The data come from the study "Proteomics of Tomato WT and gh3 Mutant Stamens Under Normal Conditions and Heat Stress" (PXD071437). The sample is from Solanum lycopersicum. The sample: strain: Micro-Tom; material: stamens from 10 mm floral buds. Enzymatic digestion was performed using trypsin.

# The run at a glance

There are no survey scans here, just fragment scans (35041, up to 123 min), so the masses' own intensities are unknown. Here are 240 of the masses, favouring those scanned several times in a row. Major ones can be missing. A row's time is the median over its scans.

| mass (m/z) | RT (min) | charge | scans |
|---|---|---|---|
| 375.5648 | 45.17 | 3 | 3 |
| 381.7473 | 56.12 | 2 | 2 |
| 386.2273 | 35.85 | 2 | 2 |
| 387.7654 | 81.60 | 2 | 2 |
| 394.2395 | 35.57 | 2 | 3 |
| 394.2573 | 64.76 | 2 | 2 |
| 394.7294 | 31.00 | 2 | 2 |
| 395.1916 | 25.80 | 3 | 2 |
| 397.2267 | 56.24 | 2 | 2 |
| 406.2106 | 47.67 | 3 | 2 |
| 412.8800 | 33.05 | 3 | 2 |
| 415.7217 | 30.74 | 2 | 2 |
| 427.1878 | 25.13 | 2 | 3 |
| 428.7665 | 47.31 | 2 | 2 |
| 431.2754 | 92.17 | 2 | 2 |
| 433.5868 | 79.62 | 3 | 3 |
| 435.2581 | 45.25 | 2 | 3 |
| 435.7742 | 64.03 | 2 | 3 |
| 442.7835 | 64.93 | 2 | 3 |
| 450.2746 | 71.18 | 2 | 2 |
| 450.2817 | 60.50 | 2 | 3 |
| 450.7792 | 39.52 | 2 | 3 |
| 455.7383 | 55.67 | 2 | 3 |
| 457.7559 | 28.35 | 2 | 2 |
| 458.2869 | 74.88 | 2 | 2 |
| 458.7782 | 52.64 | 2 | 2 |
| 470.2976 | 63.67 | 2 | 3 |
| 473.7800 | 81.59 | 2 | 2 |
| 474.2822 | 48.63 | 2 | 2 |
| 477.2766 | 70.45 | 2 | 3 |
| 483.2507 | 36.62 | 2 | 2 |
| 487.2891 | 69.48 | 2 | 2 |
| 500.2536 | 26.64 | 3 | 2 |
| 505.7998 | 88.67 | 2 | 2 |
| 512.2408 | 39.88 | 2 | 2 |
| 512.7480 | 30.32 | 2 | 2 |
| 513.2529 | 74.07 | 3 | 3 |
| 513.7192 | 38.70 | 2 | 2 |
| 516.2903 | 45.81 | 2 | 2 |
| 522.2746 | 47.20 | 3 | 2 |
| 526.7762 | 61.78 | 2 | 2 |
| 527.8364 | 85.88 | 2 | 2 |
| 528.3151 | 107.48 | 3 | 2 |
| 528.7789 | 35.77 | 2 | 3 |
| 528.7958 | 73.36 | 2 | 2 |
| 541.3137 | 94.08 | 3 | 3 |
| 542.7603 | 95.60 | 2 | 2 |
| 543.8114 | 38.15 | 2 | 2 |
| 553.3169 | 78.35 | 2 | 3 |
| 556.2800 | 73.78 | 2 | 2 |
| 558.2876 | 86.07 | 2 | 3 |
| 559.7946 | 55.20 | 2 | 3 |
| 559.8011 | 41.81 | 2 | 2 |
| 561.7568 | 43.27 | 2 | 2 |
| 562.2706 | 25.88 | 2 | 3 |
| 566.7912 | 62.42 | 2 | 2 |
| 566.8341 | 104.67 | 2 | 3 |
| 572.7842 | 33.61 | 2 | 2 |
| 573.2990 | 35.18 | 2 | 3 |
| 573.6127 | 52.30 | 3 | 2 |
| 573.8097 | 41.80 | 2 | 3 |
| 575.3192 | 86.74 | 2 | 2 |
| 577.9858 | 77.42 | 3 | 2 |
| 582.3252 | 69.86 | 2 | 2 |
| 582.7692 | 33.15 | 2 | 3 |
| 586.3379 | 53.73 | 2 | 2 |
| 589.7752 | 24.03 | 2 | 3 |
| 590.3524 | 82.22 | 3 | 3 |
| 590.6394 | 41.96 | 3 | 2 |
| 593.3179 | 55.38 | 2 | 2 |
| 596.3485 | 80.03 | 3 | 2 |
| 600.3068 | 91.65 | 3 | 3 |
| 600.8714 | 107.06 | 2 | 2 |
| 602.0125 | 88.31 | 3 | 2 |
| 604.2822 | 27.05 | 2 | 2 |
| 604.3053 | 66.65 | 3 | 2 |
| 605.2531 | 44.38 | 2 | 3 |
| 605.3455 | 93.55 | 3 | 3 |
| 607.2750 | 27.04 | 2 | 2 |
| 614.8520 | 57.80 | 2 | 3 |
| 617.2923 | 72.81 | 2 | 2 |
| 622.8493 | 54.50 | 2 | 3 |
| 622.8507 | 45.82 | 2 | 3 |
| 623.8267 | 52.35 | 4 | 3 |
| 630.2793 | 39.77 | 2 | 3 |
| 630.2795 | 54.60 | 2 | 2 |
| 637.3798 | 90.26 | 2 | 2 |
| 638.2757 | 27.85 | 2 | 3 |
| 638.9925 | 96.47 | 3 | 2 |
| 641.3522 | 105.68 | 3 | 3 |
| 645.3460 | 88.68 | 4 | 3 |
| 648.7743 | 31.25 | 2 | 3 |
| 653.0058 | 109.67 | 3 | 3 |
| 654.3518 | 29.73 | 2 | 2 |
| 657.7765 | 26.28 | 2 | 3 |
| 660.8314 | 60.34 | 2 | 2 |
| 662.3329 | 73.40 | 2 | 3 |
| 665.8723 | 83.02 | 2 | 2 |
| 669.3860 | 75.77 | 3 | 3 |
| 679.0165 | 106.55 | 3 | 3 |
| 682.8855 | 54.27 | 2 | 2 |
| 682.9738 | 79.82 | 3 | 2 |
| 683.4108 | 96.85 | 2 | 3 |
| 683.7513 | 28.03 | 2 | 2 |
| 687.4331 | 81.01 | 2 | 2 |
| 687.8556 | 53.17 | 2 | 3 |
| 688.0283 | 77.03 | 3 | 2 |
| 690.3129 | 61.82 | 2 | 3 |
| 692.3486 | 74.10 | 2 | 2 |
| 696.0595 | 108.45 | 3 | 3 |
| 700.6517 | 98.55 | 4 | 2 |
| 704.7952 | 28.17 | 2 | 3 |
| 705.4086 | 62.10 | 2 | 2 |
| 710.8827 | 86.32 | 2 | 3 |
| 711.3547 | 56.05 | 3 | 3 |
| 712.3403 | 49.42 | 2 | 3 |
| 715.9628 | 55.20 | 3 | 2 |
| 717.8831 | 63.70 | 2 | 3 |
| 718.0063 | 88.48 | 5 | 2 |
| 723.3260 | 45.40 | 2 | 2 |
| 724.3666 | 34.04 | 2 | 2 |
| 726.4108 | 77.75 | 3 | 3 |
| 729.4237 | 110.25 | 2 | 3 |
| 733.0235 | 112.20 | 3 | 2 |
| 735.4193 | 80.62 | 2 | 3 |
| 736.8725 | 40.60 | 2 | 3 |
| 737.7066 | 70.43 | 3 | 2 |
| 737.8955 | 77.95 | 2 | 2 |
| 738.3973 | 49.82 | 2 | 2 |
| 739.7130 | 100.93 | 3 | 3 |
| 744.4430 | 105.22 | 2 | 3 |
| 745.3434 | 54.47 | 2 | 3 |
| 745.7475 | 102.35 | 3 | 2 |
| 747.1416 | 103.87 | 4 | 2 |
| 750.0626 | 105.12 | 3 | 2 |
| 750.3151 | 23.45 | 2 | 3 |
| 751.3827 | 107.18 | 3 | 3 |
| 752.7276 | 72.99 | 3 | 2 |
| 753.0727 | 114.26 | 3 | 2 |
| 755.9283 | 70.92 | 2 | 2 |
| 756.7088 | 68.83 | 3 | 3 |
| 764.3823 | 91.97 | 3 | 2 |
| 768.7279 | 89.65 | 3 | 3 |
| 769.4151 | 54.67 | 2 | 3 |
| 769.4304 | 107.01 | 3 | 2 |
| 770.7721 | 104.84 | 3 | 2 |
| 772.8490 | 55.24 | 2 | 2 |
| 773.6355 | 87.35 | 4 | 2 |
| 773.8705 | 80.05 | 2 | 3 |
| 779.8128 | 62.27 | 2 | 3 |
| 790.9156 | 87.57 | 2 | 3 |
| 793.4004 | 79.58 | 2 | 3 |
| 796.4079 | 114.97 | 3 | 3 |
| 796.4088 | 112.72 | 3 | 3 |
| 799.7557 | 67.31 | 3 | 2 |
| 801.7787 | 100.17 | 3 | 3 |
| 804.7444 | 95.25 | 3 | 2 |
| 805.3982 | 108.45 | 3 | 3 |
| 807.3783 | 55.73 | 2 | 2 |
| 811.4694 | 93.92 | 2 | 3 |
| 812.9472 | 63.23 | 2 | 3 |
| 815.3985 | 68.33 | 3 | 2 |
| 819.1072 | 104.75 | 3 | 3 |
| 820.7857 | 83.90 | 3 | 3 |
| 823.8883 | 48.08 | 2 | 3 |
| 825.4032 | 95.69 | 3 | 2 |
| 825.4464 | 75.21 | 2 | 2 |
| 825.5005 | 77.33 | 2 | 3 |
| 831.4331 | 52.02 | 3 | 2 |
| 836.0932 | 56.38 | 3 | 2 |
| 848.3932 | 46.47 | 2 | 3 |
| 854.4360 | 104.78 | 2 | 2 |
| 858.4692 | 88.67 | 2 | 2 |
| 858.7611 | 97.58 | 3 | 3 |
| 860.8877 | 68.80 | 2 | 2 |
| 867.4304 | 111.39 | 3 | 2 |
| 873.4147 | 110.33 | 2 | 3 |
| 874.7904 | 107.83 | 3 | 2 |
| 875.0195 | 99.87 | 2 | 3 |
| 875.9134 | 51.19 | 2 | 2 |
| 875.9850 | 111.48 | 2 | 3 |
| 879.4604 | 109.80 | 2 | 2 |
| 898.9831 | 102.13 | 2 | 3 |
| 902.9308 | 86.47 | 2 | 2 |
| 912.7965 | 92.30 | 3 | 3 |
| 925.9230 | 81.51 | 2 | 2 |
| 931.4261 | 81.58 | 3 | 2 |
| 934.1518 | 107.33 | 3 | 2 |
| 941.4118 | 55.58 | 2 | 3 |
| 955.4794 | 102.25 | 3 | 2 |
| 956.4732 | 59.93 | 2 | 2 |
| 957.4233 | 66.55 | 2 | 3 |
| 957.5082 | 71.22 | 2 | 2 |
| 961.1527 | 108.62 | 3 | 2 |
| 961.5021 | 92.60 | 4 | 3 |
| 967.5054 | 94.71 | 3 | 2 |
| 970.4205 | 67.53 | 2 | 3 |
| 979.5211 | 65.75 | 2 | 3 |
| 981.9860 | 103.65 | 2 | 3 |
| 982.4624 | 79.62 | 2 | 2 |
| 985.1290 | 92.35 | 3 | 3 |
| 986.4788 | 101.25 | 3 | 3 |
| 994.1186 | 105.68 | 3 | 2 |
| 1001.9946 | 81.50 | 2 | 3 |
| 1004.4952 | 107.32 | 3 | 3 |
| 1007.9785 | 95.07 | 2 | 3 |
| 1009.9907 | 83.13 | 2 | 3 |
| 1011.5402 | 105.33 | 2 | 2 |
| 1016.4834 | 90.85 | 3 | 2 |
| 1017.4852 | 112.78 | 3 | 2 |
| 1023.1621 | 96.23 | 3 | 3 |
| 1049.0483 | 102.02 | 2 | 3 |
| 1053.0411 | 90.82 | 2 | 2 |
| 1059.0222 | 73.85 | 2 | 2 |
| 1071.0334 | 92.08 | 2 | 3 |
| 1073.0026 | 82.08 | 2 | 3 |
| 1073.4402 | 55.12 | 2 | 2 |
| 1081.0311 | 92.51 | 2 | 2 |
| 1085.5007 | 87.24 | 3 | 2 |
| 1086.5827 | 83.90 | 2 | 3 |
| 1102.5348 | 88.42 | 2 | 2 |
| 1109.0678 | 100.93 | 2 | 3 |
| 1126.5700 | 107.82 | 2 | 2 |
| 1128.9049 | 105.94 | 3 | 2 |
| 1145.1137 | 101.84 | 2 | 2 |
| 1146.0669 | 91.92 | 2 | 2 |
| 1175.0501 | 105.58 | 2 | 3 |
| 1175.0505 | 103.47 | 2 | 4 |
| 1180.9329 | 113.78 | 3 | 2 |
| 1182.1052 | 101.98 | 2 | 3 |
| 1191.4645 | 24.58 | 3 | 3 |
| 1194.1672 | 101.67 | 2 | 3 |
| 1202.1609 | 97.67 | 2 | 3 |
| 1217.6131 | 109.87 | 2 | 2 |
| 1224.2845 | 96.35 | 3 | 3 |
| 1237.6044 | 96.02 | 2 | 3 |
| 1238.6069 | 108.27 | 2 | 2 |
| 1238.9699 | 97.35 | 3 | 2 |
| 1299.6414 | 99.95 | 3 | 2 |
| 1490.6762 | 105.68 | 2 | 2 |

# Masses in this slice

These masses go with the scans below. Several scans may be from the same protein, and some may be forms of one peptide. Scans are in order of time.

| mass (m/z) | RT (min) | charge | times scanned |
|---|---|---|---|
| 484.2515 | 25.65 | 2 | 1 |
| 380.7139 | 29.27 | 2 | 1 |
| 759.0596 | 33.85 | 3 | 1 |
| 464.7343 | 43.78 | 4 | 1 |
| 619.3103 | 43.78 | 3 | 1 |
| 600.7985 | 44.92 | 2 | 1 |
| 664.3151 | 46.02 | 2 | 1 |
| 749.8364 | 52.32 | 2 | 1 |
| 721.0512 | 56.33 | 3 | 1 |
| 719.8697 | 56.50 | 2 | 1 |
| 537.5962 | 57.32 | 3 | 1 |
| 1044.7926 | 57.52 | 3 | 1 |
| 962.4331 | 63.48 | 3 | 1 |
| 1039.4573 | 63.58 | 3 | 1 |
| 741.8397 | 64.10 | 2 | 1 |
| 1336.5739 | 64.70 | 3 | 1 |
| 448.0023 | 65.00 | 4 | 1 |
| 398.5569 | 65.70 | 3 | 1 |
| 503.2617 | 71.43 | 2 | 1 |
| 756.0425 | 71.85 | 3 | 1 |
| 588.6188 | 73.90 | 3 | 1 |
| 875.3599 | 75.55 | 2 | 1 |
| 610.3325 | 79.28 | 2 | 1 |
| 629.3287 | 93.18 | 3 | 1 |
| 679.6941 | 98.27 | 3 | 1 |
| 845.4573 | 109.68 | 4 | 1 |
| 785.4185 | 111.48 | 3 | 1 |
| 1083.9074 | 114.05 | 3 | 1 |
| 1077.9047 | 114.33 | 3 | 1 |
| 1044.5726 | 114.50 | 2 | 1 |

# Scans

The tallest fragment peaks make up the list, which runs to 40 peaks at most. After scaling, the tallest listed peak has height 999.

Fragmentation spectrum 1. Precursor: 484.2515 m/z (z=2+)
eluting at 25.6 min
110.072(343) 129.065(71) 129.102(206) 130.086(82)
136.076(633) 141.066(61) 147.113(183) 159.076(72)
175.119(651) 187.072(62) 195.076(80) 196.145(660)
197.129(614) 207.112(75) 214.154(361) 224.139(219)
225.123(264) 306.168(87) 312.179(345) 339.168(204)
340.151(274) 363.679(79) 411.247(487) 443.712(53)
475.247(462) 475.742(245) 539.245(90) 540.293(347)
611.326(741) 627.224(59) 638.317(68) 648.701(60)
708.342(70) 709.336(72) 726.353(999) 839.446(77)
Peptide: QLDAEVHR (99%)
Protein: Large ribosomal subunit protein uL18 C-terminal eukaryotes domain-containing protein (A0A3Q7GMM2)
Annotated peaks: 110.072 immonium H, 159.076 int DA-CO, 175.119 y1, 187.072 int DA, 214.154 a2, 224.139 b2-H2O, 225.123 b2-NH3, 306.168 y5++, 312.179 y2, 339.168 b3-H2O, 340.151 b3-NH3, 363.679 y6++, 411.247 y3, 475.247 precursor-H2O++, 475.742 precursor-NH3++, 539.245 b5-H2O, 540.293 y4, 611.326 y5, 638.317 b6-H2O, 708.342 y6-H2O, 709.336 y6-NH3, 726.353 y6, 839.446 y7

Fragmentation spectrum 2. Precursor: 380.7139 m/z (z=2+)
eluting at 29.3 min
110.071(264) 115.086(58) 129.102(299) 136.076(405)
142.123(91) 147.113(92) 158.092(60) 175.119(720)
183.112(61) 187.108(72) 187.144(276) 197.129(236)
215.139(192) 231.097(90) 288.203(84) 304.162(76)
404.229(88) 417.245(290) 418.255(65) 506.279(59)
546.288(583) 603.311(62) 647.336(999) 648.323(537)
Peptide: ITVNDAK (60%)
Protein: EGF-like domain-containing protein (A0A3Q7GAN8), if the peptide is right
Annotated peaks: 129.102 y1-H2O, 147.113 y1, 187.144 a2, 197.129 b2-H2O, 215.139 b2, 546.288 y5, 647.336 y6

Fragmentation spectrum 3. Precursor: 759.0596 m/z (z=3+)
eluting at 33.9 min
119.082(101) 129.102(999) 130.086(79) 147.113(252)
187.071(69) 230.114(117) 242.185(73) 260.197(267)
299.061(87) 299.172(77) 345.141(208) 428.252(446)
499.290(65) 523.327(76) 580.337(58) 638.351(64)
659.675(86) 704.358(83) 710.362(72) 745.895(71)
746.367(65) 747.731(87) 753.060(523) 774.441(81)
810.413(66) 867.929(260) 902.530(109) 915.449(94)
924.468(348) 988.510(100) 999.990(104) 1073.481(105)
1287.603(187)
Peptide: none found

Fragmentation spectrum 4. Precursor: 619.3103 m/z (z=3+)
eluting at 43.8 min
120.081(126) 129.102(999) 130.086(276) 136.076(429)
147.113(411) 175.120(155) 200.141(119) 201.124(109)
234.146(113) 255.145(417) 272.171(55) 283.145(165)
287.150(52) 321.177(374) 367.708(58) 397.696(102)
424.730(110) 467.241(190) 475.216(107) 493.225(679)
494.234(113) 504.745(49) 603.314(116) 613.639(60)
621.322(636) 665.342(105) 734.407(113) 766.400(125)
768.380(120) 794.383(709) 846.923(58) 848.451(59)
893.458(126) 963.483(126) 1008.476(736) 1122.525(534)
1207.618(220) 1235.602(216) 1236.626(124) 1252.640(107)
Peptide: YFRPTEVDNLKGDSSK (99%)
Protein: GDP-mannose 4,6-dehydratase (A0A3Q7FVH6)
Annotated peaks: 120.081 immonium F, 129.102 y1-H2O, 130.086 y1-NH3, 136.076 immonium Y, 147.113 y1, 234.146 y2, 283.145 a2, 321.177 y3, 367.708 y7++, 397.696 b6++, 424.730 y8++, 467.241 b3, 475.216 y5-H2O, 493.225 y5, 504.745 b8++, 603.314 y6-H2O, 613.639 precursor-NH3+++, 621.322 y6, 665.342 b5, 734.407 y7, 768.380 b13++, 794.383 b6, 846.923 y15++, 848.451 y8, 893.458 b7, 963.483 y9, 1008.476 b8, 1122.525 b9, 1207.618 a10, 1235.602 b10

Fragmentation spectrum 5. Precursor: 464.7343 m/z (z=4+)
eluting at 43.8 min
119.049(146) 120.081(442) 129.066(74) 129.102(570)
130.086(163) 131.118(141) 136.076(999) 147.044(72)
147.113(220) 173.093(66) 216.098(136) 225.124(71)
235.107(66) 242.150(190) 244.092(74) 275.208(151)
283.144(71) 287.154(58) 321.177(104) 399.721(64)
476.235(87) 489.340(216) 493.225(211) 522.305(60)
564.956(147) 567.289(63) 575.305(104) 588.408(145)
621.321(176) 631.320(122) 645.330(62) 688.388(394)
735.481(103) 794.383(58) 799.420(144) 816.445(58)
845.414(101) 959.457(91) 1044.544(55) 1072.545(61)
The same neutral mass as scan 4, in a different charge state and at about the same time. Recurring here: that scan's b6, y1, y3, y5 and y6.
Peptide: YFRPTEVDNLKGDSSK (90%)
Protein: GDP-mannose 4,6-dehydratase (A0A3Q7FVH6)
Annotated peaks: 120.081 immonium F, 129.102 y1-H2O, 130.086 y1-NH3, 136.076 immonium Y, 147.113 y1, 283.144 a2, 321.177 y3, 493.225 y5, 564.956 y15+++, 621.321 y6, 794.383 b6
Further peaks fit a co-eluting peptide: LQLVEAEK, 2+, precursor 465.27. Ions: 242.150 b2, 476.235 y4, 575.305 y5, 688.388 y6, 816.445 y7

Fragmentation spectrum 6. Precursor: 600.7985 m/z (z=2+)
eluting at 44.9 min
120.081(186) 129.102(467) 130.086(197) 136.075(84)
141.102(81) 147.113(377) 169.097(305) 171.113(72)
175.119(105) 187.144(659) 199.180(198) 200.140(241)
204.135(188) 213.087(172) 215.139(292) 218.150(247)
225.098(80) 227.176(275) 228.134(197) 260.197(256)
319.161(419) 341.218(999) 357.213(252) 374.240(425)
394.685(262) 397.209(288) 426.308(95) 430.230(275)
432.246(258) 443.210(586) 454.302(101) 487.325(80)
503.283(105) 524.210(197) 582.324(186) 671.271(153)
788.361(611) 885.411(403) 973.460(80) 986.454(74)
Peptide: TLTPPDMSNPK (70%)
Protein: ethanolamine kinase (LOC101258577, A0A3Q7HR43), if the peptide is right
Annotated peaks: 129.102 y1-H2O, 130.086 y1-NH3, 147.113 y1, 187.144 a2, 215.139 b2, 394.685 y7++, 443.210 y8++, 788.361 y7, 885.411 y8, 986.454 y9

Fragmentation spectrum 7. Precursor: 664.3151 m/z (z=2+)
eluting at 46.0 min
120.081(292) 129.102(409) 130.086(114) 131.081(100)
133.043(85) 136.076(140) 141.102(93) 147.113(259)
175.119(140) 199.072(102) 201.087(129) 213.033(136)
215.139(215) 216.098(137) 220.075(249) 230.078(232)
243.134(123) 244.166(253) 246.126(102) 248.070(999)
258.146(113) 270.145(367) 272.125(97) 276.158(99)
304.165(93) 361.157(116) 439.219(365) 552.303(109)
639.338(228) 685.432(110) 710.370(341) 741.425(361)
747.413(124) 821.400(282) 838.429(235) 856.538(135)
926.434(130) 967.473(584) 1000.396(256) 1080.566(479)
Peptide: SC(+57.02)LEQASLYEK (99%)
Protein: Tetratricopeptide repeat protein 38 (LOC101250691, A0A3Q7H5F4)
Annotated peaks: 129.102 y1-H2O, 130.086 y1-NH3, 133.043 immonium C(cam), 136.076 immonium Y, 147.113 y1, 215.139 int LE-CO, 220.075 a2, 243.134 int LE, 248.070 b2, 258.146 y2-H2O, 276.158 y2, 361.157 b3, 439.219 y3, 552.303 y4, 639.338 y5, 710.370 y6, 821.400 y7-NH3, 838.429 y7, 967.473 y8, 1080.566 y9

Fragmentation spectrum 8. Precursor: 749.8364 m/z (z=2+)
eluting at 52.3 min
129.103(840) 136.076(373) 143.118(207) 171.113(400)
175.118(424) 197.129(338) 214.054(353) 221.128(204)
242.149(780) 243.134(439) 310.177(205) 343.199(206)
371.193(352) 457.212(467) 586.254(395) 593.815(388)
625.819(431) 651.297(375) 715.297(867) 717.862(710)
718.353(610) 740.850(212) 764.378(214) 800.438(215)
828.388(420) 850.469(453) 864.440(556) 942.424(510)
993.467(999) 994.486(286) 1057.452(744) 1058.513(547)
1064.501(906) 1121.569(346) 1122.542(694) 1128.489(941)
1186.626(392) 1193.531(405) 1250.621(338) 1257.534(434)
Peptide: AGLEADNLEEM(+15.99)YK (90%)
Protein: Large ribosomal subunit protein uL18 C-terminal eukaryotes domain-containing protein (A0A3Q7GMM2)
Annotated peaks: 129.103 y1-H2O, 136.076 immonium Y, 242.149 b3, 310.177 y2, 343.199 a4, 371.193 b4, 457.212 y3, 586.254 y4, 651.297 y5-CH4SO, 715.297 y5, 764.378 y6-CH4SO, 828.388 y6, 942.424 y7, 1057.452 y8, 1128.489 y9, 1193.531 y10-CH4SO, 1257.534 y10

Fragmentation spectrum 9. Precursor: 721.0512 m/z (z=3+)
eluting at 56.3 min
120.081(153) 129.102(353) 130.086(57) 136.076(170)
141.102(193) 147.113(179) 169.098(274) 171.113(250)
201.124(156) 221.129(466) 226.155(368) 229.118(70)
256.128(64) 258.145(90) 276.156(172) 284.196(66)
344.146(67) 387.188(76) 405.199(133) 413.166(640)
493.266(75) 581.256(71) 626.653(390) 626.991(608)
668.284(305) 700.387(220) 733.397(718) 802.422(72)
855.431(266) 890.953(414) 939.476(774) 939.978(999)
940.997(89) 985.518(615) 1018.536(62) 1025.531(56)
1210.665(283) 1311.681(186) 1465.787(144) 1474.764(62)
Peptide: LGLPAEDPASPKPSTPVVEEK (99%)
Protein: UBA domain-containing protein (A0A3Q7JD82)
Annotated peaks: 129.102 y1-H2O, 130.086 y1-NH3, 141.102 int PA-CO, 147.113 y1, 169.098 int PA, 171.113 b2, 201.124 int VE-CO, 226.155 int PK, 229.118 int VE, 256.128 int PAS, 258.145 y2-H2O, 276.156 y2, 284.196 b3, 387.188 y3-H2O, 405.199 y3, 413.166 int PAED, 493.266 y9++, 581.256 int PAEDPA, 626.653 y18+++, 626.991 y18+++ iso1, 700.387 y6, 733.397 y14++, 855.431 y16++, 890.953 y17++, 939.476 y18++, 939.978 y18++ iso1, 985.518 y9, 1210.665 y11, 1465.787 y14

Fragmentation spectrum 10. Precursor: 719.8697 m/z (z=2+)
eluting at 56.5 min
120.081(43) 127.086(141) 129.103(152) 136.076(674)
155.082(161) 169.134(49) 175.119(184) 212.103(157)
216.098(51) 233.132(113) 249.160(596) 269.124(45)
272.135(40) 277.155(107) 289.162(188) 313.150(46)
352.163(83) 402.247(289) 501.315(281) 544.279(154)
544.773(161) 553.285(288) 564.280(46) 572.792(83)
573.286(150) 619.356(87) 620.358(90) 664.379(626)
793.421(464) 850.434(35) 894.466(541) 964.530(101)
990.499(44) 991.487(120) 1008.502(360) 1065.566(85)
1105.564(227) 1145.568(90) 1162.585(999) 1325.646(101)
Peptide: LYGPNTEYVINR (99%)
Protein: ethanolamine kinase (LOC101258577, A0A3Q7HR43)
Annotated peaks: 127.086 int GP-CO, 136.076 immonium Y, 155.082 int GP, 175.119 y1, 212.103 int PN, 216.098 int NT, 249.160 a2, 269.124 int GPN, 272.135 y2-NH3, 277.155 b2, 289.162 y2, 313.150 int PNT, 402.247 y3, 501.315 y4, 544.279 y9-H2O++, 544.773 y9-NH3++, 553.285 y9++, 572.792 y10-H2O++, 573.286 y10-NH3++, 664.379 y5, 793.421 y6, 894.466 y7, 990.499 y8-H2O, 991.487 y8-NH3, 1008.502 y8, 1105.564 y9, 1145.568 y10-NH3, 1162.585 y10, 1325.646 y11

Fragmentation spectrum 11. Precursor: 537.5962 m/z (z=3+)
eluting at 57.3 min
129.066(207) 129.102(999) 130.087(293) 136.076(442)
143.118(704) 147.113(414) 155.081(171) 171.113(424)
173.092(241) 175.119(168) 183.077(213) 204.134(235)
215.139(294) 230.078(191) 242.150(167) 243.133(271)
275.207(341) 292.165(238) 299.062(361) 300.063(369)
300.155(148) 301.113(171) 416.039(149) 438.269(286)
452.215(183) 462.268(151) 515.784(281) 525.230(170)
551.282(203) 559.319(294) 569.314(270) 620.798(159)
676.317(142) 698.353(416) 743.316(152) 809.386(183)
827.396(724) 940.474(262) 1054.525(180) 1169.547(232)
Against scan 8, the neutral mass is about 112.11 Da heavier. Shared peaks include scan 8's b3. Shifted by that mass: that scan's y3 to 569.314 (y4 here), y4 to 698.353 (y5 here), y5 to 827.396 (y6 here), y6 to 940.474 (y7 here), y7 to 1054.525 (y8 here).
Peptide: AGLEADNLEEMYKK (99%)
Protein: Large ribosomal subunit protein uL18 C-terminal eukaryotes domain-containing protein (A0A3Q7GMM2)
Annotated peaks: 129.066 b2, 129.102 y1-H2O, 130.087 y1-NH3, 136.076 immonium Y, 143.118 int GL-CO, 147.113 y1, 171.113 int GL, 215.139 int LE-CO, 230.078 int DN, 242.150 b3, 243.133 int LE, 275.207 y2, 292.165 int YK, 300.155 int GLE, 301.113 int ADN, 438.269 y3, 569.314 y4, 620.798 y10++, 676.317 y11-H2O++, 698.353 y5, 809.386 y6-H2O, 827.396 y6, 940.474 y7, 1054.525 y8, 1169.547 y9

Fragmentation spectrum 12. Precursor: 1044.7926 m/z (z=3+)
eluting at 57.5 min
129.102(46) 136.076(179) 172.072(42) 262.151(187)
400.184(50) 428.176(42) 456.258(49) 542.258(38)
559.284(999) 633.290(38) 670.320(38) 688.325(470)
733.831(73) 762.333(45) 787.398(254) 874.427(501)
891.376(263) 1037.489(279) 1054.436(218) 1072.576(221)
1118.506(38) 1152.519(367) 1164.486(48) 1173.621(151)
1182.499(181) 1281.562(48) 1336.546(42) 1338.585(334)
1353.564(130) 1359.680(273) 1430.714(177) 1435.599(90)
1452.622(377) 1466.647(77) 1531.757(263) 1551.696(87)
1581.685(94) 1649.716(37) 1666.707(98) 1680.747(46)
Peptide: KLEM(+15.99)DEEYQGNLDVNGEDYSVEPAESR (99%)
Protein: Large ribosomal subunit protein uL18 C-terminal eukaryotes domain-containing protein (A0A3Q7GMM2)
Annotated peaks: 136.076 immonium Y, 172.072 int GN, 262.151 y2, 400.184 int GNLD, 542.258 y5-NH3, 559.284 y5, 633.290 b5, 670.320 y6-H2O, 688.325 y6, 733.831 b12++, 762.333 b6, 787.398 y7, 874.427 y8, 891.376 b7, 1037.489 y9, 1054.436 b8, 1118.506 b9-CH4SO, 1152.519 y10, 1164.486 b9-H2O, 1182.499 b9, 1281.562 y11, 1336.546 b11-NH3, 1338.585 y12, 1353.564 b11, 1435.599 y13-NH3, 1452.622 y13, 1466.647 b12, 1551.696 y14, 1581.685 b13, 1666.707 y15, 1680.747 b14

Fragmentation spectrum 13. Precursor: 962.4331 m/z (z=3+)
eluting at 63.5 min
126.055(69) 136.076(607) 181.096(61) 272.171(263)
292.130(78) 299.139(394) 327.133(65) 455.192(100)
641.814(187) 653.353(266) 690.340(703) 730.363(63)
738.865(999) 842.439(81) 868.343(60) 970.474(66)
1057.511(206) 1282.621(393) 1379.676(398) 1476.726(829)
Peptide: YYQAGSSEMFGSTPPPQSESTPFHPR (90%)
Protein: GDP-mannose 4,6-dehydratase (A0A3Q7FVH6)
Annotated peaks: 136.076 immonium Y, 272.171 y2, 292.130 int YQ, 299.139 a2, 327.133 b2, 455.192 b3, 641.814 y11++, 653.353 y5, 690.340 y12++, 730.363 y13-NH3++, 738.865 y13++, 868.343 b8-H2O, 970.474 y8, 1057.511 y9, 1282.621 y11, 1379.676 y12, 1476.726 y13

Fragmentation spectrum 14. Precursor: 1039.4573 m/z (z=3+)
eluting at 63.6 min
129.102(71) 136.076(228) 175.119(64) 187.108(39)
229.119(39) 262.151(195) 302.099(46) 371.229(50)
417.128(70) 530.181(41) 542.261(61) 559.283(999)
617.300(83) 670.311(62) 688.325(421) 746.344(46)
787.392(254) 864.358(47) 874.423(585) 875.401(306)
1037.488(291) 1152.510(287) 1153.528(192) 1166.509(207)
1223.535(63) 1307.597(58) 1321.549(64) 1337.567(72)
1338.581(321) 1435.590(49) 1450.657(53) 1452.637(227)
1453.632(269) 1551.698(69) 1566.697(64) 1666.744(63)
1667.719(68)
Compared with scan 12, this peptide measures about 16.01 Da lighter. Recurring here: scan 12's y7, y8, y9, y10, y12, y13, y14 and y15. Shifted by that mass: that scan's b5 to 617.300, b6 to 746.344, b9 to 1166.509, b11 to 1337.567, b12 to 1450.657.
Peptide: KLEMDEEYQGNLDVNGEDYSVEPAESR (99%)
Protein: Large ribosomal subunit protein uL18 C-terminal eukaryotes domain-containing protein (A0A3Q7GMM2)
Annotated peaks: 136.076 immonium Y, 175.119 y1, 187.108 int SV, 229.119 int LD, 262.151 y2, 302.099 int GED, 371.229 b3, 542.261 y5-NH3, 559.283 y5, 617.300 b5, 670.311 y6-H2O, 688.325 y6, 746.344 b6, 787.392 y7, 874.423 y8, 1037.488 y9, 1152.510 y10, 1166.509 b9, 1223.535 b10, 1321.549 y12-NH3, 1337.567 b11, 1338.581 y12, 1435.590 y13-NH3, 1450.657 b12, 1452.637 y13, 1453.632 y13 iso1, 1551.698 y14, 1666.744 y15

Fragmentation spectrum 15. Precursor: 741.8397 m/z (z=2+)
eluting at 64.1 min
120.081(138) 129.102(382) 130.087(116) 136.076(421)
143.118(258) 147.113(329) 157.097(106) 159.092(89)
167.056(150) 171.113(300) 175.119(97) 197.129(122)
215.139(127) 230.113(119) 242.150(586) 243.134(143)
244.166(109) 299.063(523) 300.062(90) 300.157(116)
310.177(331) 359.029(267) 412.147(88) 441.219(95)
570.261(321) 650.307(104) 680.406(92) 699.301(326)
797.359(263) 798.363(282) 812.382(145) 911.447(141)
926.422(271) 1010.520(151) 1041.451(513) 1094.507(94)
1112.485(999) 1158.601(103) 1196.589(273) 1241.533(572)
Against scan 8, this peptide measures about 15.99 Da lighter. Shared peaks include scan 8's b3 and y2. Moved by the same mass: that scan's y3 to 441.219, y4 to 570.261, y5 to 699.301, y6 to 812.382, y7 to 926.422.
Peptide: AGLEADNLEEMYK (99%)
Protein: Large ribosomal subunit protein uL18 C-terminal eukaryotes domain-containing protein (A0A3Q7GMM2)
Annotated peaks: 129.102 y1-H2O, 130.087 y1-NH3, 136.076 immonium Y, 143.118 int GL-CO, 147.113 y1, 171.113 int GL, 215.139 int LE-CO, 242.150 b3, 243.134 int LE, 300.157 int GLE, 310.177 y2, 441.219 y3, 570.261 y4, 699.301 y5, 812.382 y6, 926.422 y7, 1041.451 y8, 1112.485 y9, 1241.533 y10

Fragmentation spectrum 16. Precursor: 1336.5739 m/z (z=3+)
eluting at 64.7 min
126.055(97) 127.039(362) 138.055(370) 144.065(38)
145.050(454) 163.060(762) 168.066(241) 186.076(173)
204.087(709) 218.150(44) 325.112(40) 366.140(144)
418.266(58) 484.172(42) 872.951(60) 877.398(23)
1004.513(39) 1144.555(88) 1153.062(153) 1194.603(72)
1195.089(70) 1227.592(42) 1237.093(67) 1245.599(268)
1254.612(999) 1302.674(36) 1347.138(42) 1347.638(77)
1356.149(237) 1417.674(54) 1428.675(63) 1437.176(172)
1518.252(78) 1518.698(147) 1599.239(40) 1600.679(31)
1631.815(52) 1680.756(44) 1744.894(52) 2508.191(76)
Peptide: unassigned

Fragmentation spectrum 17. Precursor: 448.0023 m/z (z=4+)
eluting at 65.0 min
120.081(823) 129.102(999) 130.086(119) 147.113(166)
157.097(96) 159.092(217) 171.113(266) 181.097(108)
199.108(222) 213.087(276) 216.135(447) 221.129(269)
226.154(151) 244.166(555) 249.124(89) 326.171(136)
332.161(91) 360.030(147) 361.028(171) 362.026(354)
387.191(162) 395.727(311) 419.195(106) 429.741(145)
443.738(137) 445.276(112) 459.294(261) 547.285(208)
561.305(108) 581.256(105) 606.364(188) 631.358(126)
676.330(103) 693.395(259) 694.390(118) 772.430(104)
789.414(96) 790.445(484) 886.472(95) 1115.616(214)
Peptide: IPTFSKPDIPSFSKPK (99%)
Protein: Uncharacterized protein (LOC104645468, A0A3Q7ESP8)
Annotated peaks: 120.081 immonium F, 129.102 y1-H2O, 130.086 y1-NH3, 147.113 y1, 171.113 int PT-CO, 181.097 int PT-H2O, 199.108 int PT, 213.087 int PD, 216.135 int SK, 221.129 int TF-CO, 226.154 y2-H2O, 244.166 y2, 249.124 int TF, 326.171 int PDI, 332.161 int PSF, 395.727 y7++, 419.195 int PSFS, 443.738 b8++, 459.294 y4, 547.285 int PSFSK, 561.305 int PTFSK, 606.364 y5, 693.395 y6, 772.430 y7-H2O, 790.445 y7, 886.472 b8, 1115.616 y10

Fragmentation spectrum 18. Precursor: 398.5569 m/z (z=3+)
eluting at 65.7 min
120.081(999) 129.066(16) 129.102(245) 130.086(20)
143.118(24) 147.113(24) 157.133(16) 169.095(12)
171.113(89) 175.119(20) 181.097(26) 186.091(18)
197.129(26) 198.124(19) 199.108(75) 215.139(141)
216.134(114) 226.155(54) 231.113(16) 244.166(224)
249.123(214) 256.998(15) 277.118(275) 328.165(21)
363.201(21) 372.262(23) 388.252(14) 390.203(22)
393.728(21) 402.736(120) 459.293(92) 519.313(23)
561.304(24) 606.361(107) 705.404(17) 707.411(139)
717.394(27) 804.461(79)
Peptide: FEIPTFSKPK (99%)
Protein: Uncharacterized protein (LOC104645468, A0A3Q7ESP8)
Annotated peaks: 120.081 immonium F, 129.102 y1-H2O, 130.086 y1-NH3, 147.113 y1, 171.113 int PT-CO, 181.097 int PT-H2O, 198.124 int SK-H2O, 199.108 int PT, 216.134 int SK, 226.155 y2-H2O, 244.166 y2, 249.123 a2, 277.118 b2, 363.201 int FSK, 372.262 y3, 390.203 b3, 393.728 y7-H2O++, 402.736 y7++, 459.293 y4, 561.304 int PTFSK, 606.361 y5, 707.411 y6, 804.461 y7

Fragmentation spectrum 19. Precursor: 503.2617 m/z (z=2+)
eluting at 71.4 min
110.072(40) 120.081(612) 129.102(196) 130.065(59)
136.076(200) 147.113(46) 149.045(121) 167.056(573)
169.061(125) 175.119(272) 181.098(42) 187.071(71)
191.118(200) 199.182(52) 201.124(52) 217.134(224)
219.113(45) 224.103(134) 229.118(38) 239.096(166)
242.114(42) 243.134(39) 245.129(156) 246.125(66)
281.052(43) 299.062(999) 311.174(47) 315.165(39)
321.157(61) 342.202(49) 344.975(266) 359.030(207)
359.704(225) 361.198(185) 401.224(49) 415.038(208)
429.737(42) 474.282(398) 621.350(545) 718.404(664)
Peptide: EGTPFLWR (99%)
Protein: Tetratricopeptide repeat protein 38 (LOC101250691, A0A3Q7H5F4)
Annotated peaks: 120.081 immonium F, 169.061 b2-H2O, 175.119 y1, 187.071 b2, 217.134 int PF-CO, 245.129 int PF, 359.704 y5++, 361.198 y2, 401.224 y6-H2O++, 429.737 y7-H2O++, 474.282 y3, 621.350 y4, 718.404 y5

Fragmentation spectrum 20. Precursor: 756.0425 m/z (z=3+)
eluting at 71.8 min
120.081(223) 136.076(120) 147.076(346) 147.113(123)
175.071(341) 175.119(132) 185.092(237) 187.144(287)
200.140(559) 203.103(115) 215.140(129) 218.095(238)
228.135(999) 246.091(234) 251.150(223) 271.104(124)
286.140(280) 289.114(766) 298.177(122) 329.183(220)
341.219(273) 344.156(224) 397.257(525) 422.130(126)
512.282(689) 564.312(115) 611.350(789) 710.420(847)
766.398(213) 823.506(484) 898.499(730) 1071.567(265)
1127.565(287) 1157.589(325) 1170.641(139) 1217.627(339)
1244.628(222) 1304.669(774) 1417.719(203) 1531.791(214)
Peptide: none found

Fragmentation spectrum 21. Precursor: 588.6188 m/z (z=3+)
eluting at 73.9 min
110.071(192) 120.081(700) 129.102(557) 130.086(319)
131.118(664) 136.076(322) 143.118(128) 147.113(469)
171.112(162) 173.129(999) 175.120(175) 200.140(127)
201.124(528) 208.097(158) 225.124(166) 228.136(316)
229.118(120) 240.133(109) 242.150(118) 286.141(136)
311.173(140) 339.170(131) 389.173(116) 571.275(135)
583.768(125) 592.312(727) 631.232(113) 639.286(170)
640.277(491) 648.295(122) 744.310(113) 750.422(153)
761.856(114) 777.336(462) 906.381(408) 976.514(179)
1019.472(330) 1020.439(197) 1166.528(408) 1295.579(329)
Peptide: LQGGIEFLEHC(+57.02)GFEK (99%)
Protein: UBA domain-containing protein (A0A3Q7JD82)
Annotated peaks: 110.071 immonium H, 120.081 immonium F, 129.102 y1-H2O, 130.086 y1-NH3, 143.118 int GI-CO, 147.113 y1, 171.112 int GI, 225.124 b2-NH3, 228.136 int GGI, 242.150 b2, 339.170 b4-NH3, 389.173 y6++, 583.768 y9++, 639.286 y10-H2O++, 640.277 y5, 648.295 y10++, 761.856 y13++, 777.336 y6, 906.381 y7, 1019.472 y8, 1166.528 y9, 1295.579 y10

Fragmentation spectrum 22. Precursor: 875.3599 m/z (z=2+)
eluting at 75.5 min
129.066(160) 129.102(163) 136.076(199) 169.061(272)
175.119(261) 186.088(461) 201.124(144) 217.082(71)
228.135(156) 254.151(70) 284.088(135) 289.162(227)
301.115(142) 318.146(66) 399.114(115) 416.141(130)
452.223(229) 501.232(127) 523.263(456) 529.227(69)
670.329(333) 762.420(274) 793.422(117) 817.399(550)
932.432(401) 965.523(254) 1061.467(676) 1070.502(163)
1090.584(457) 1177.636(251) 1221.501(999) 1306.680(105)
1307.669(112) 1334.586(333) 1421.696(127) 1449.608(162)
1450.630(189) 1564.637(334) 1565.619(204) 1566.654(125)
Peptide: GQDDLC(+57.02)EDFFAYNR (99%)
Protein: Alcohol dehydrogenase-like N-terminal domain-containing protein (A0A3Q7GNI7)
Annotated peaks: 136.076 immonium Y, 169.061 b2-NH3, 175.119 y1, 186.088 b2, 284.088 b3-NH3, 289.162 y2, 301.115 b3, 399.114 b4-NH3, 416.141 b4, 452.223 y3, 501.232 a5, 523.263 y4, 529.227 b5, 670.329 y5, 817.399 y6, 932.432 y7, 1061.467 y8, 1221.501 y9, 1334.586 y10, 1449.608 y11, 1564.637 y12

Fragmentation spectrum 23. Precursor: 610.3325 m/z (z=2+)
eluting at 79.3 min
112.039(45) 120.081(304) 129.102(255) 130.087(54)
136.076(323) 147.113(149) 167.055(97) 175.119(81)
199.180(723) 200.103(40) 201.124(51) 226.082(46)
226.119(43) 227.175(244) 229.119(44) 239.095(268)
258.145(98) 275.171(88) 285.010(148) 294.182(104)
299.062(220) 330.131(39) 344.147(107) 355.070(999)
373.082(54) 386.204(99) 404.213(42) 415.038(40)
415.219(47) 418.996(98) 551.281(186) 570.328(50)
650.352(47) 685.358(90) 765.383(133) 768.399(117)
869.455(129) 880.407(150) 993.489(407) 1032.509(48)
Peptide: LILDDVFEQK (99%)
Protein: Band 7 domain-containing protein (LOC101245344, A0A3Q7FRW6)
Annotated peaks: 120.081 immonium F, 129.102 y1-H2O, 130.087 y1-NH3, 147.113 y1, 199.180 a2, 201.124 int LD-CO, 227.175 b2, 229.119 int LD, 258.145 y2-NH3, 275.171 y2, 330.131 int DDV, 344.147 int LDD, 386.204 y3-H2O, 404.213 y3, 551.281 y4, 650.352 y5, 765.383 y6, 880.407 y7, 993.489 y8

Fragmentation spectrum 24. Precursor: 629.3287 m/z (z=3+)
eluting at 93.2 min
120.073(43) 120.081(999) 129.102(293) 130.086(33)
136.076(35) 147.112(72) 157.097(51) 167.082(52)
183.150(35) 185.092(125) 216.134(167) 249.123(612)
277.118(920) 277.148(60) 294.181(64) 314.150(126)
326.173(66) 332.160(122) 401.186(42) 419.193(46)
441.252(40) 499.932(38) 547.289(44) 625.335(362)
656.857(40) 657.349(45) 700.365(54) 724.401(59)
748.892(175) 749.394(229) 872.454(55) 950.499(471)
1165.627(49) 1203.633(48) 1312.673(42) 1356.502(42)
Peptide: FEIPSFSKPEVPSFFK (99%)
Protein: Uncharacterized protein (LOC104645468, A0A3Q7ESP8)
Annotated peaks: 120.081 immonium F, 129.102 y1-H2O, 130.086 y1-NH3, 147.112 y1, 157.097 int PS-CO, 167.082 int PS-H2O, 185.092 int PS, 216.134 int SK, 249.123 a2, 277.118 b2, 294.181 y2, 314.150 int PSF-H2O, 326.173 int PEV, 332.160 int PSF, 419.193 int PSFS, 441.252 y3, 547.289 int PSFSK, 625.335 y5, 656.857 y11++, 700.365 y12++, 724.401 y6, 748.892 y13++, 749.394 y13++ iso1, 950.499 y8, 1165.627 y10

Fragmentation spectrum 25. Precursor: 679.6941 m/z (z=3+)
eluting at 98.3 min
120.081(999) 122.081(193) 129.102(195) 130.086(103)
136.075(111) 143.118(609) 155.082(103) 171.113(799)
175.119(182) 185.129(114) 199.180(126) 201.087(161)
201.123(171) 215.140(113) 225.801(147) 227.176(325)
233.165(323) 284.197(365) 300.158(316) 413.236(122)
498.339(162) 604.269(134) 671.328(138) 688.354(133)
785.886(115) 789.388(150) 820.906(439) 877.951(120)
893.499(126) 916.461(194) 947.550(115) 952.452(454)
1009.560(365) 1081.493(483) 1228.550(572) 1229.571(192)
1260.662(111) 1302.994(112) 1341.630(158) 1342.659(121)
Peptide: AVLLAEVLFEYGKGENER (99%)
Protein: Tetratricopeptide repeat protein 38 (LOC101250691, A0A3Q7H5F4)
Annotated peaks: 120.081 immonium F, 136.075 immonium Y, 143.118 a2, 171.113 b2, 175.119 y1, 185.129 int LA, 199.180 int LL-CO, 201.087 int AE, 227.176 int LL, 284.197 b3, 300.158 int AEV, 604.269 y5, 671.328 y11++, 789.388 y7, 820.906 y14++, 952.452 y8, 1081.493 y9, 1228.550 y10, 1341.630 y11

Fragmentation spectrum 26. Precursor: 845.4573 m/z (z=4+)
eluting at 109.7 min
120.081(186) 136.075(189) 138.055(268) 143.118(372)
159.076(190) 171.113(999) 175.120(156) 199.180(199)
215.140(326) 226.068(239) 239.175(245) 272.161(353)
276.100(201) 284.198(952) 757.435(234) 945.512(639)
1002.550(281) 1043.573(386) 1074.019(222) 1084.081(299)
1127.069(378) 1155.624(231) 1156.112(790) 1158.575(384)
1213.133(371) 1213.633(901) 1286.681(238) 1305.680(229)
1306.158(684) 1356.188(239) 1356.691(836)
Peptide: VALITGITGQDGSYLTEFLLDKGYEVHGLIR (90%)
Protein: GDP-mannose 4,6-dehydratase (A0A3Q7FVH6)
Annotated peaks: 120.081 immonium F, 136.075 immonium Y, 143.118 a2, 159.076 int TG, 171.113 b2, 175.120 y1, 215.140 int IT, 272.161 int ITG, 284.198 b3, 945.512 y16++, 1043.573 y9, 1155.624 y20++, 1213.133 y21++, 1213.633 b13, 1286.681 y11, 1305.680 y23++, 1356.188 y24++

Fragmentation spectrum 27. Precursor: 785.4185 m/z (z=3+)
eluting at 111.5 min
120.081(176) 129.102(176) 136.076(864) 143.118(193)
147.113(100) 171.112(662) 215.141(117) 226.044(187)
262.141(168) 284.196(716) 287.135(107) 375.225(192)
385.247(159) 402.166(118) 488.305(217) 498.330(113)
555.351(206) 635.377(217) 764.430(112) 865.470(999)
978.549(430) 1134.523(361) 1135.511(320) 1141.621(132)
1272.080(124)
Peptide: VALITGITGQDGSYLTEFLLDK (99%)
Protein: GDP-mannose 4,6-dehydratase (A0A3Q7FVH6)
Annotated peaks: 120.081 immonium F, 129.102 y1-H2O, 136.076 immonium Y, 143.118 a2, 147.113 y1, 171.112 b2, 215.141 int IT, 262.141 y2, 284.196 b3, 287.135 int TGQ, 375.225 y3, 385.247 int LITG, 402.166 int TGQD, 488.305 y4, 498.330 b5, 555.351 b6, 635.377 y5, 764.430 y6, 865.470 y7, 978.549 y8, 1141.621 y9

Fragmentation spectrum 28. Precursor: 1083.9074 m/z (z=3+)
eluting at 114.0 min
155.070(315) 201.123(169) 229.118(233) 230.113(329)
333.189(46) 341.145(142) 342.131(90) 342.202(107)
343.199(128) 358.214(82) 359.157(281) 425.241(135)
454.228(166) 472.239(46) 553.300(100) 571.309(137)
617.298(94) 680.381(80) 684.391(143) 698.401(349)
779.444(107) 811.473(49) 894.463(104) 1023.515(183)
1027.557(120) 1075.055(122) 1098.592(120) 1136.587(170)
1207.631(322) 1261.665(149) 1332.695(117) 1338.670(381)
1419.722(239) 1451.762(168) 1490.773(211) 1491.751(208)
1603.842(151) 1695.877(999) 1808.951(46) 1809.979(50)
Peptide: DIITQIVSASIAGDM(+15.99)ILASAYASELPHFGLK at M+2 (90%)
Protein: Large ribosomal subunit protein uL18 C-terminal eukaryotes domain-containing protein (A0A3Q7GMM2)
Annotated peaks: 201.123 a2, 229.118 b2, 230.113 int ASA, 342.202 b3, 343.199 int ITQ, 425.241 b4-H2O, 553.300 b5-H2O, 571.309 b5, 684.391 b6, 698.401 y6, 811.473 y7, 1027.557 y9, 1098.592 y10, 1261.665 y11, 1332.695 y12, 1419.722 y13, 1490.773 y14, 1603.842 y15

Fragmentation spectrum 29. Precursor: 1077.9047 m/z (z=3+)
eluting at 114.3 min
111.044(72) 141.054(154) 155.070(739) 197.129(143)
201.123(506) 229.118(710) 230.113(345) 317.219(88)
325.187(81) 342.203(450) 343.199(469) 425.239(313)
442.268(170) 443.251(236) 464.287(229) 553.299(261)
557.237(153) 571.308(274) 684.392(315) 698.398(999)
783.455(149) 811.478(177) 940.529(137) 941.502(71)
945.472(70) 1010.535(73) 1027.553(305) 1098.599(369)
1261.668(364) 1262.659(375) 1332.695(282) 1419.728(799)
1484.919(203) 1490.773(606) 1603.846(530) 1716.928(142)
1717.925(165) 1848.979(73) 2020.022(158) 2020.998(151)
Peptide: DIITQIVSASIAGDMILASAYASELPHFGLK (99%)
Protein: Large ribosomal subunit protein uL18 C-terminal eukaryotes domain-containing protein (A0A3Q7GMM2)
Annotated peaks: 201.123 a2, 229.118 b2, 230.113 int TQ, 317.219 y3, 325.187 int ITQ-H2O, 342.203 b3, 343.199 int ITQ, 425.239 b4-H2O, 442.268 int TQIV, 443.251 b4, 464.287 y4, 553.299 b5-H2O, 571.308 b5, 684.392 b6, 698.398 y6, 783.455 b7, 811.478 y7, 940.529 y8, 1027.553 y9, 1098.599 y10, 1261.668 y11, 1332.695 y12, 1419.728 y13, 1490.773 y14, 1603.846 y15, 1716.928 y16, 1717.925 y16 iso1, 2020.022 y19

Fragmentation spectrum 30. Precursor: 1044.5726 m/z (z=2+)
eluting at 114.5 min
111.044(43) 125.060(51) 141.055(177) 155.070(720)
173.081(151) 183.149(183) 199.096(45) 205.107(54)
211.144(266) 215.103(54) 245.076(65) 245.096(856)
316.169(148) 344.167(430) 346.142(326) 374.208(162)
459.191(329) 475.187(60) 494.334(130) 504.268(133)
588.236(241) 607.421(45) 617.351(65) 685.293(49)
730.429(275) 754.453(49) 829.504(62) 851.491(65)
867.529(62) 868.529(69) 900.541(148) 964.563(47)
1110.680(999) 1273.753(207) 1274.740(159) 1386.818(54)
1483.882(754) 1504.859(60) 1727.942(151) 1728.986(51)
Peptide: unknown

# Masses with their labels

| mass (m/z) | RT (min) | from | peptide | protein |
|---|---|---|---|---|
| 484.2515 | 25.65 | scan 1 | QLDAEVHR | Large ribosomal subunit protein uL18 C-terminal eukaryotes domain-containing protein (A0A3Q7GMM2) |
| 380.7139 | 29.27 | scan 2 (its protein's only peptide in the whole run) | ITVNDAK (uncertain) | EGF-like domain-containing protein (A0A3Q7GAN8), if the peptide is right (rests on one peptide) |
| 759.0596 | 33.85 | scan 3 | unknown | - |
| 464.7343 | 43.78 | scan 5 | YFRPTEVDNLKGDSSK | GDP-mannose 4,6-dehydratase (A0A3Q7FVH6) |
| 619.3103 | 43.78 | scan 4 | YFRPTEVDNLKGDSSK | GDP-mannose 4,6-dehydratase (A0A3Q7FVH6) |
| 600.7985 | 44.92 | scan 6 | TLTPPDMSNPK (uncertain) | ethanolamine kinase (A0A3Q7HR43), if the peptide is right |
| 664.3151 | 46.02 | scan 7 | SC(+57.02)LEQASLYEK | Tetratricopeptide repeat protein 38 (A0A3Q7H5F4) |
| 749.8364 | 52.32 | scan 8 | AGLEADNLEEM(+15.99)YK | Large ribosomal subunit protein uL18 C-terminal eukaryotes domain-containing protein (A0A3Q7GMM2) |
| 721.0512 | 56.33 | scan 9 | LGLPAEDPASPKPSTPVVEEK | UBA domain-containing protein (A0A3Q7JD82) |
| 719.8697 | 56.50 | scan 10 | LYGPNTEYVINR | ethanolamine kinase (A0A3Q7HR43) |
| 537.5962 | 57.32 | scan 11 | AGLEADNLEEMYKK | Large ribosomal subunit protein uL18 C-terminal eukaryotes domain-containing protein (A0A3Q7GMM2) |
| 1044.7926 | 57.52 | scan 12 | KLEM(+15.99)DEEYQGNLDVNGEDYSVEPAESR | Large ribosomal subunit protein uL18 C-terminal eukaryotes domain-containing protein (A0A3Q7GMM2) |
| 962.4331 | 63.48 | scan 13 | YYQAGSSEMFGSTPPPQSESTPFHPR | GDP-mannose 4,6-dehydratase (A0A3Q7FVH6) |
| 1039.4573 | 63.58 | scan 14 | KLEMDEEYQGNLDVNGEDYSVEPAESR | Large ribosomal subunit protein uL18 C-terminal eukaryotes domain-containing protein (A0A3Q7GMM2) |
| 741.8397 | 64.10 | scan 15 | AGLEADNLEEMYK | Large ribosomal subunit protein uL18 C-terminal eukaryotes domain-containing protein (A0A3Q7GMM2) |
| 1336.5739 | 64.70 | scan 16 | unknown | - |
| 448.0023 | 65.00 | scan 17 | IPTFSKPDIPSFSKPK | Uncharacterized protein (A0A3Q7ESP8) |
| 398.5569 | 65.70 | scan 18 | FEIPTFSKPK | Uncharacterized protein (A0A3Q7ESP8) |
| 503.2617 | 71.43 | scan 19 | EGTPFLWR | Tetratricopeptide repeat protein 38 (A0A3Q7H5F4) |
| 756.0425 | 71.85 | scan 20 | unknown | - |
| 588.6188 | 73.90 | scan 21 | LQGGIEFLEHC(+57.02)GFEK | UBA domain-containing protein (A0A3Q7JD82) |
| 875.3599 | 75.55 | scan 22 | GQDDLC(+57.02)EDFFAYNR | Alcohol dehydrogenase-like N-terminal domain-containing protein (A0A3Q7GNI7) |
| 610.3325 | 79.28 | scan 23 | LILDDVFEQK | Band 7 domain-containing protein (A0A3Q7FRW6) |
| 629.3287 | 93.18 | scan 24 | FEIPSFSKPEVPSFFK | Uncharacterized protein (A0A3Q7ESP8) |
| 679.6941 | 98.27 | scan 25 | AVLLAEVLFEYGKGENER | Tetratricopeptide repeat protein 38 (A0A3Q7H5F4) |
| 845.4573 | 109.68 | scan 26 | VALITGITGQDGSYLTEFLLDKGYEVHGLIR | GDP-mannose 4,6-dehydratase (A0A3Q7FVH6) |
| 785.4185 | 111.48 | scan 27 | VALITGITGQDGSYLTEFLLDK | GDP-mannose 4,6-dehydratase (A0A3Q7FVH6) |
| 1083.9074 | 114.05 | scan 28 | DIITQIVSASIAGDM(+15.99)ILASAYASELPHFGLK at M+2 | Large ribosomal subunit protein uL18 C-terminal eukaryotes domain-containing protein (A0A3Q7GMM2) |
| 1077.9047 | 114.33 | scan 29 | DIITQIVSASIAGDMILASAYASELPHFGLK | Large ribosomal subunit protein uL18 C-terminal eukaryotes domain-containing protein (A0A3Q7GMM2) |
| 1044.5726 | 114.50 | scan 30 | unknown | - |

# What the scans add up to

- Scans 1, 8, 11, 12, 14, 15, 28 and 29: 5 peptides of Large ribosomal subunit protein uL18 C-terminal eukaryotes domain-containing protein (A0A3Q7GMM2). These scans cover residues 90-120, 143-169, 219-226 and 259-272 of its 332 residues.
- Scans 4, 5, 13, 26 and 27: 4 peptides of GDP-mannose 4,6-dehydratase (A0A3Q7FVH6). These scans cover residues 19-49, 147-172 and 302-317 of its 363 residues.
- Scans 7, 19 and 25: 3 peptides of Tetratricopeptide repeat protein 38 (LOC101250691, A0A3Q7H5F4). These scans cover residues 99-109, 377-394 and 450-457 of its 488 residues.
- Scans 9 and 21: 2 peptides of UBA domain-containing protein (A0A3Q7JD82). These scans cover residues 430-450 and 497-511 of its 688 residues.
- Scans 17, 18 and 24: 3 peptides of Uncharacterized protein (LOC104645468, A0A3Q7ESP8). These scans cover residues 223-238, 357-366 and 602-617 of its 635 residues.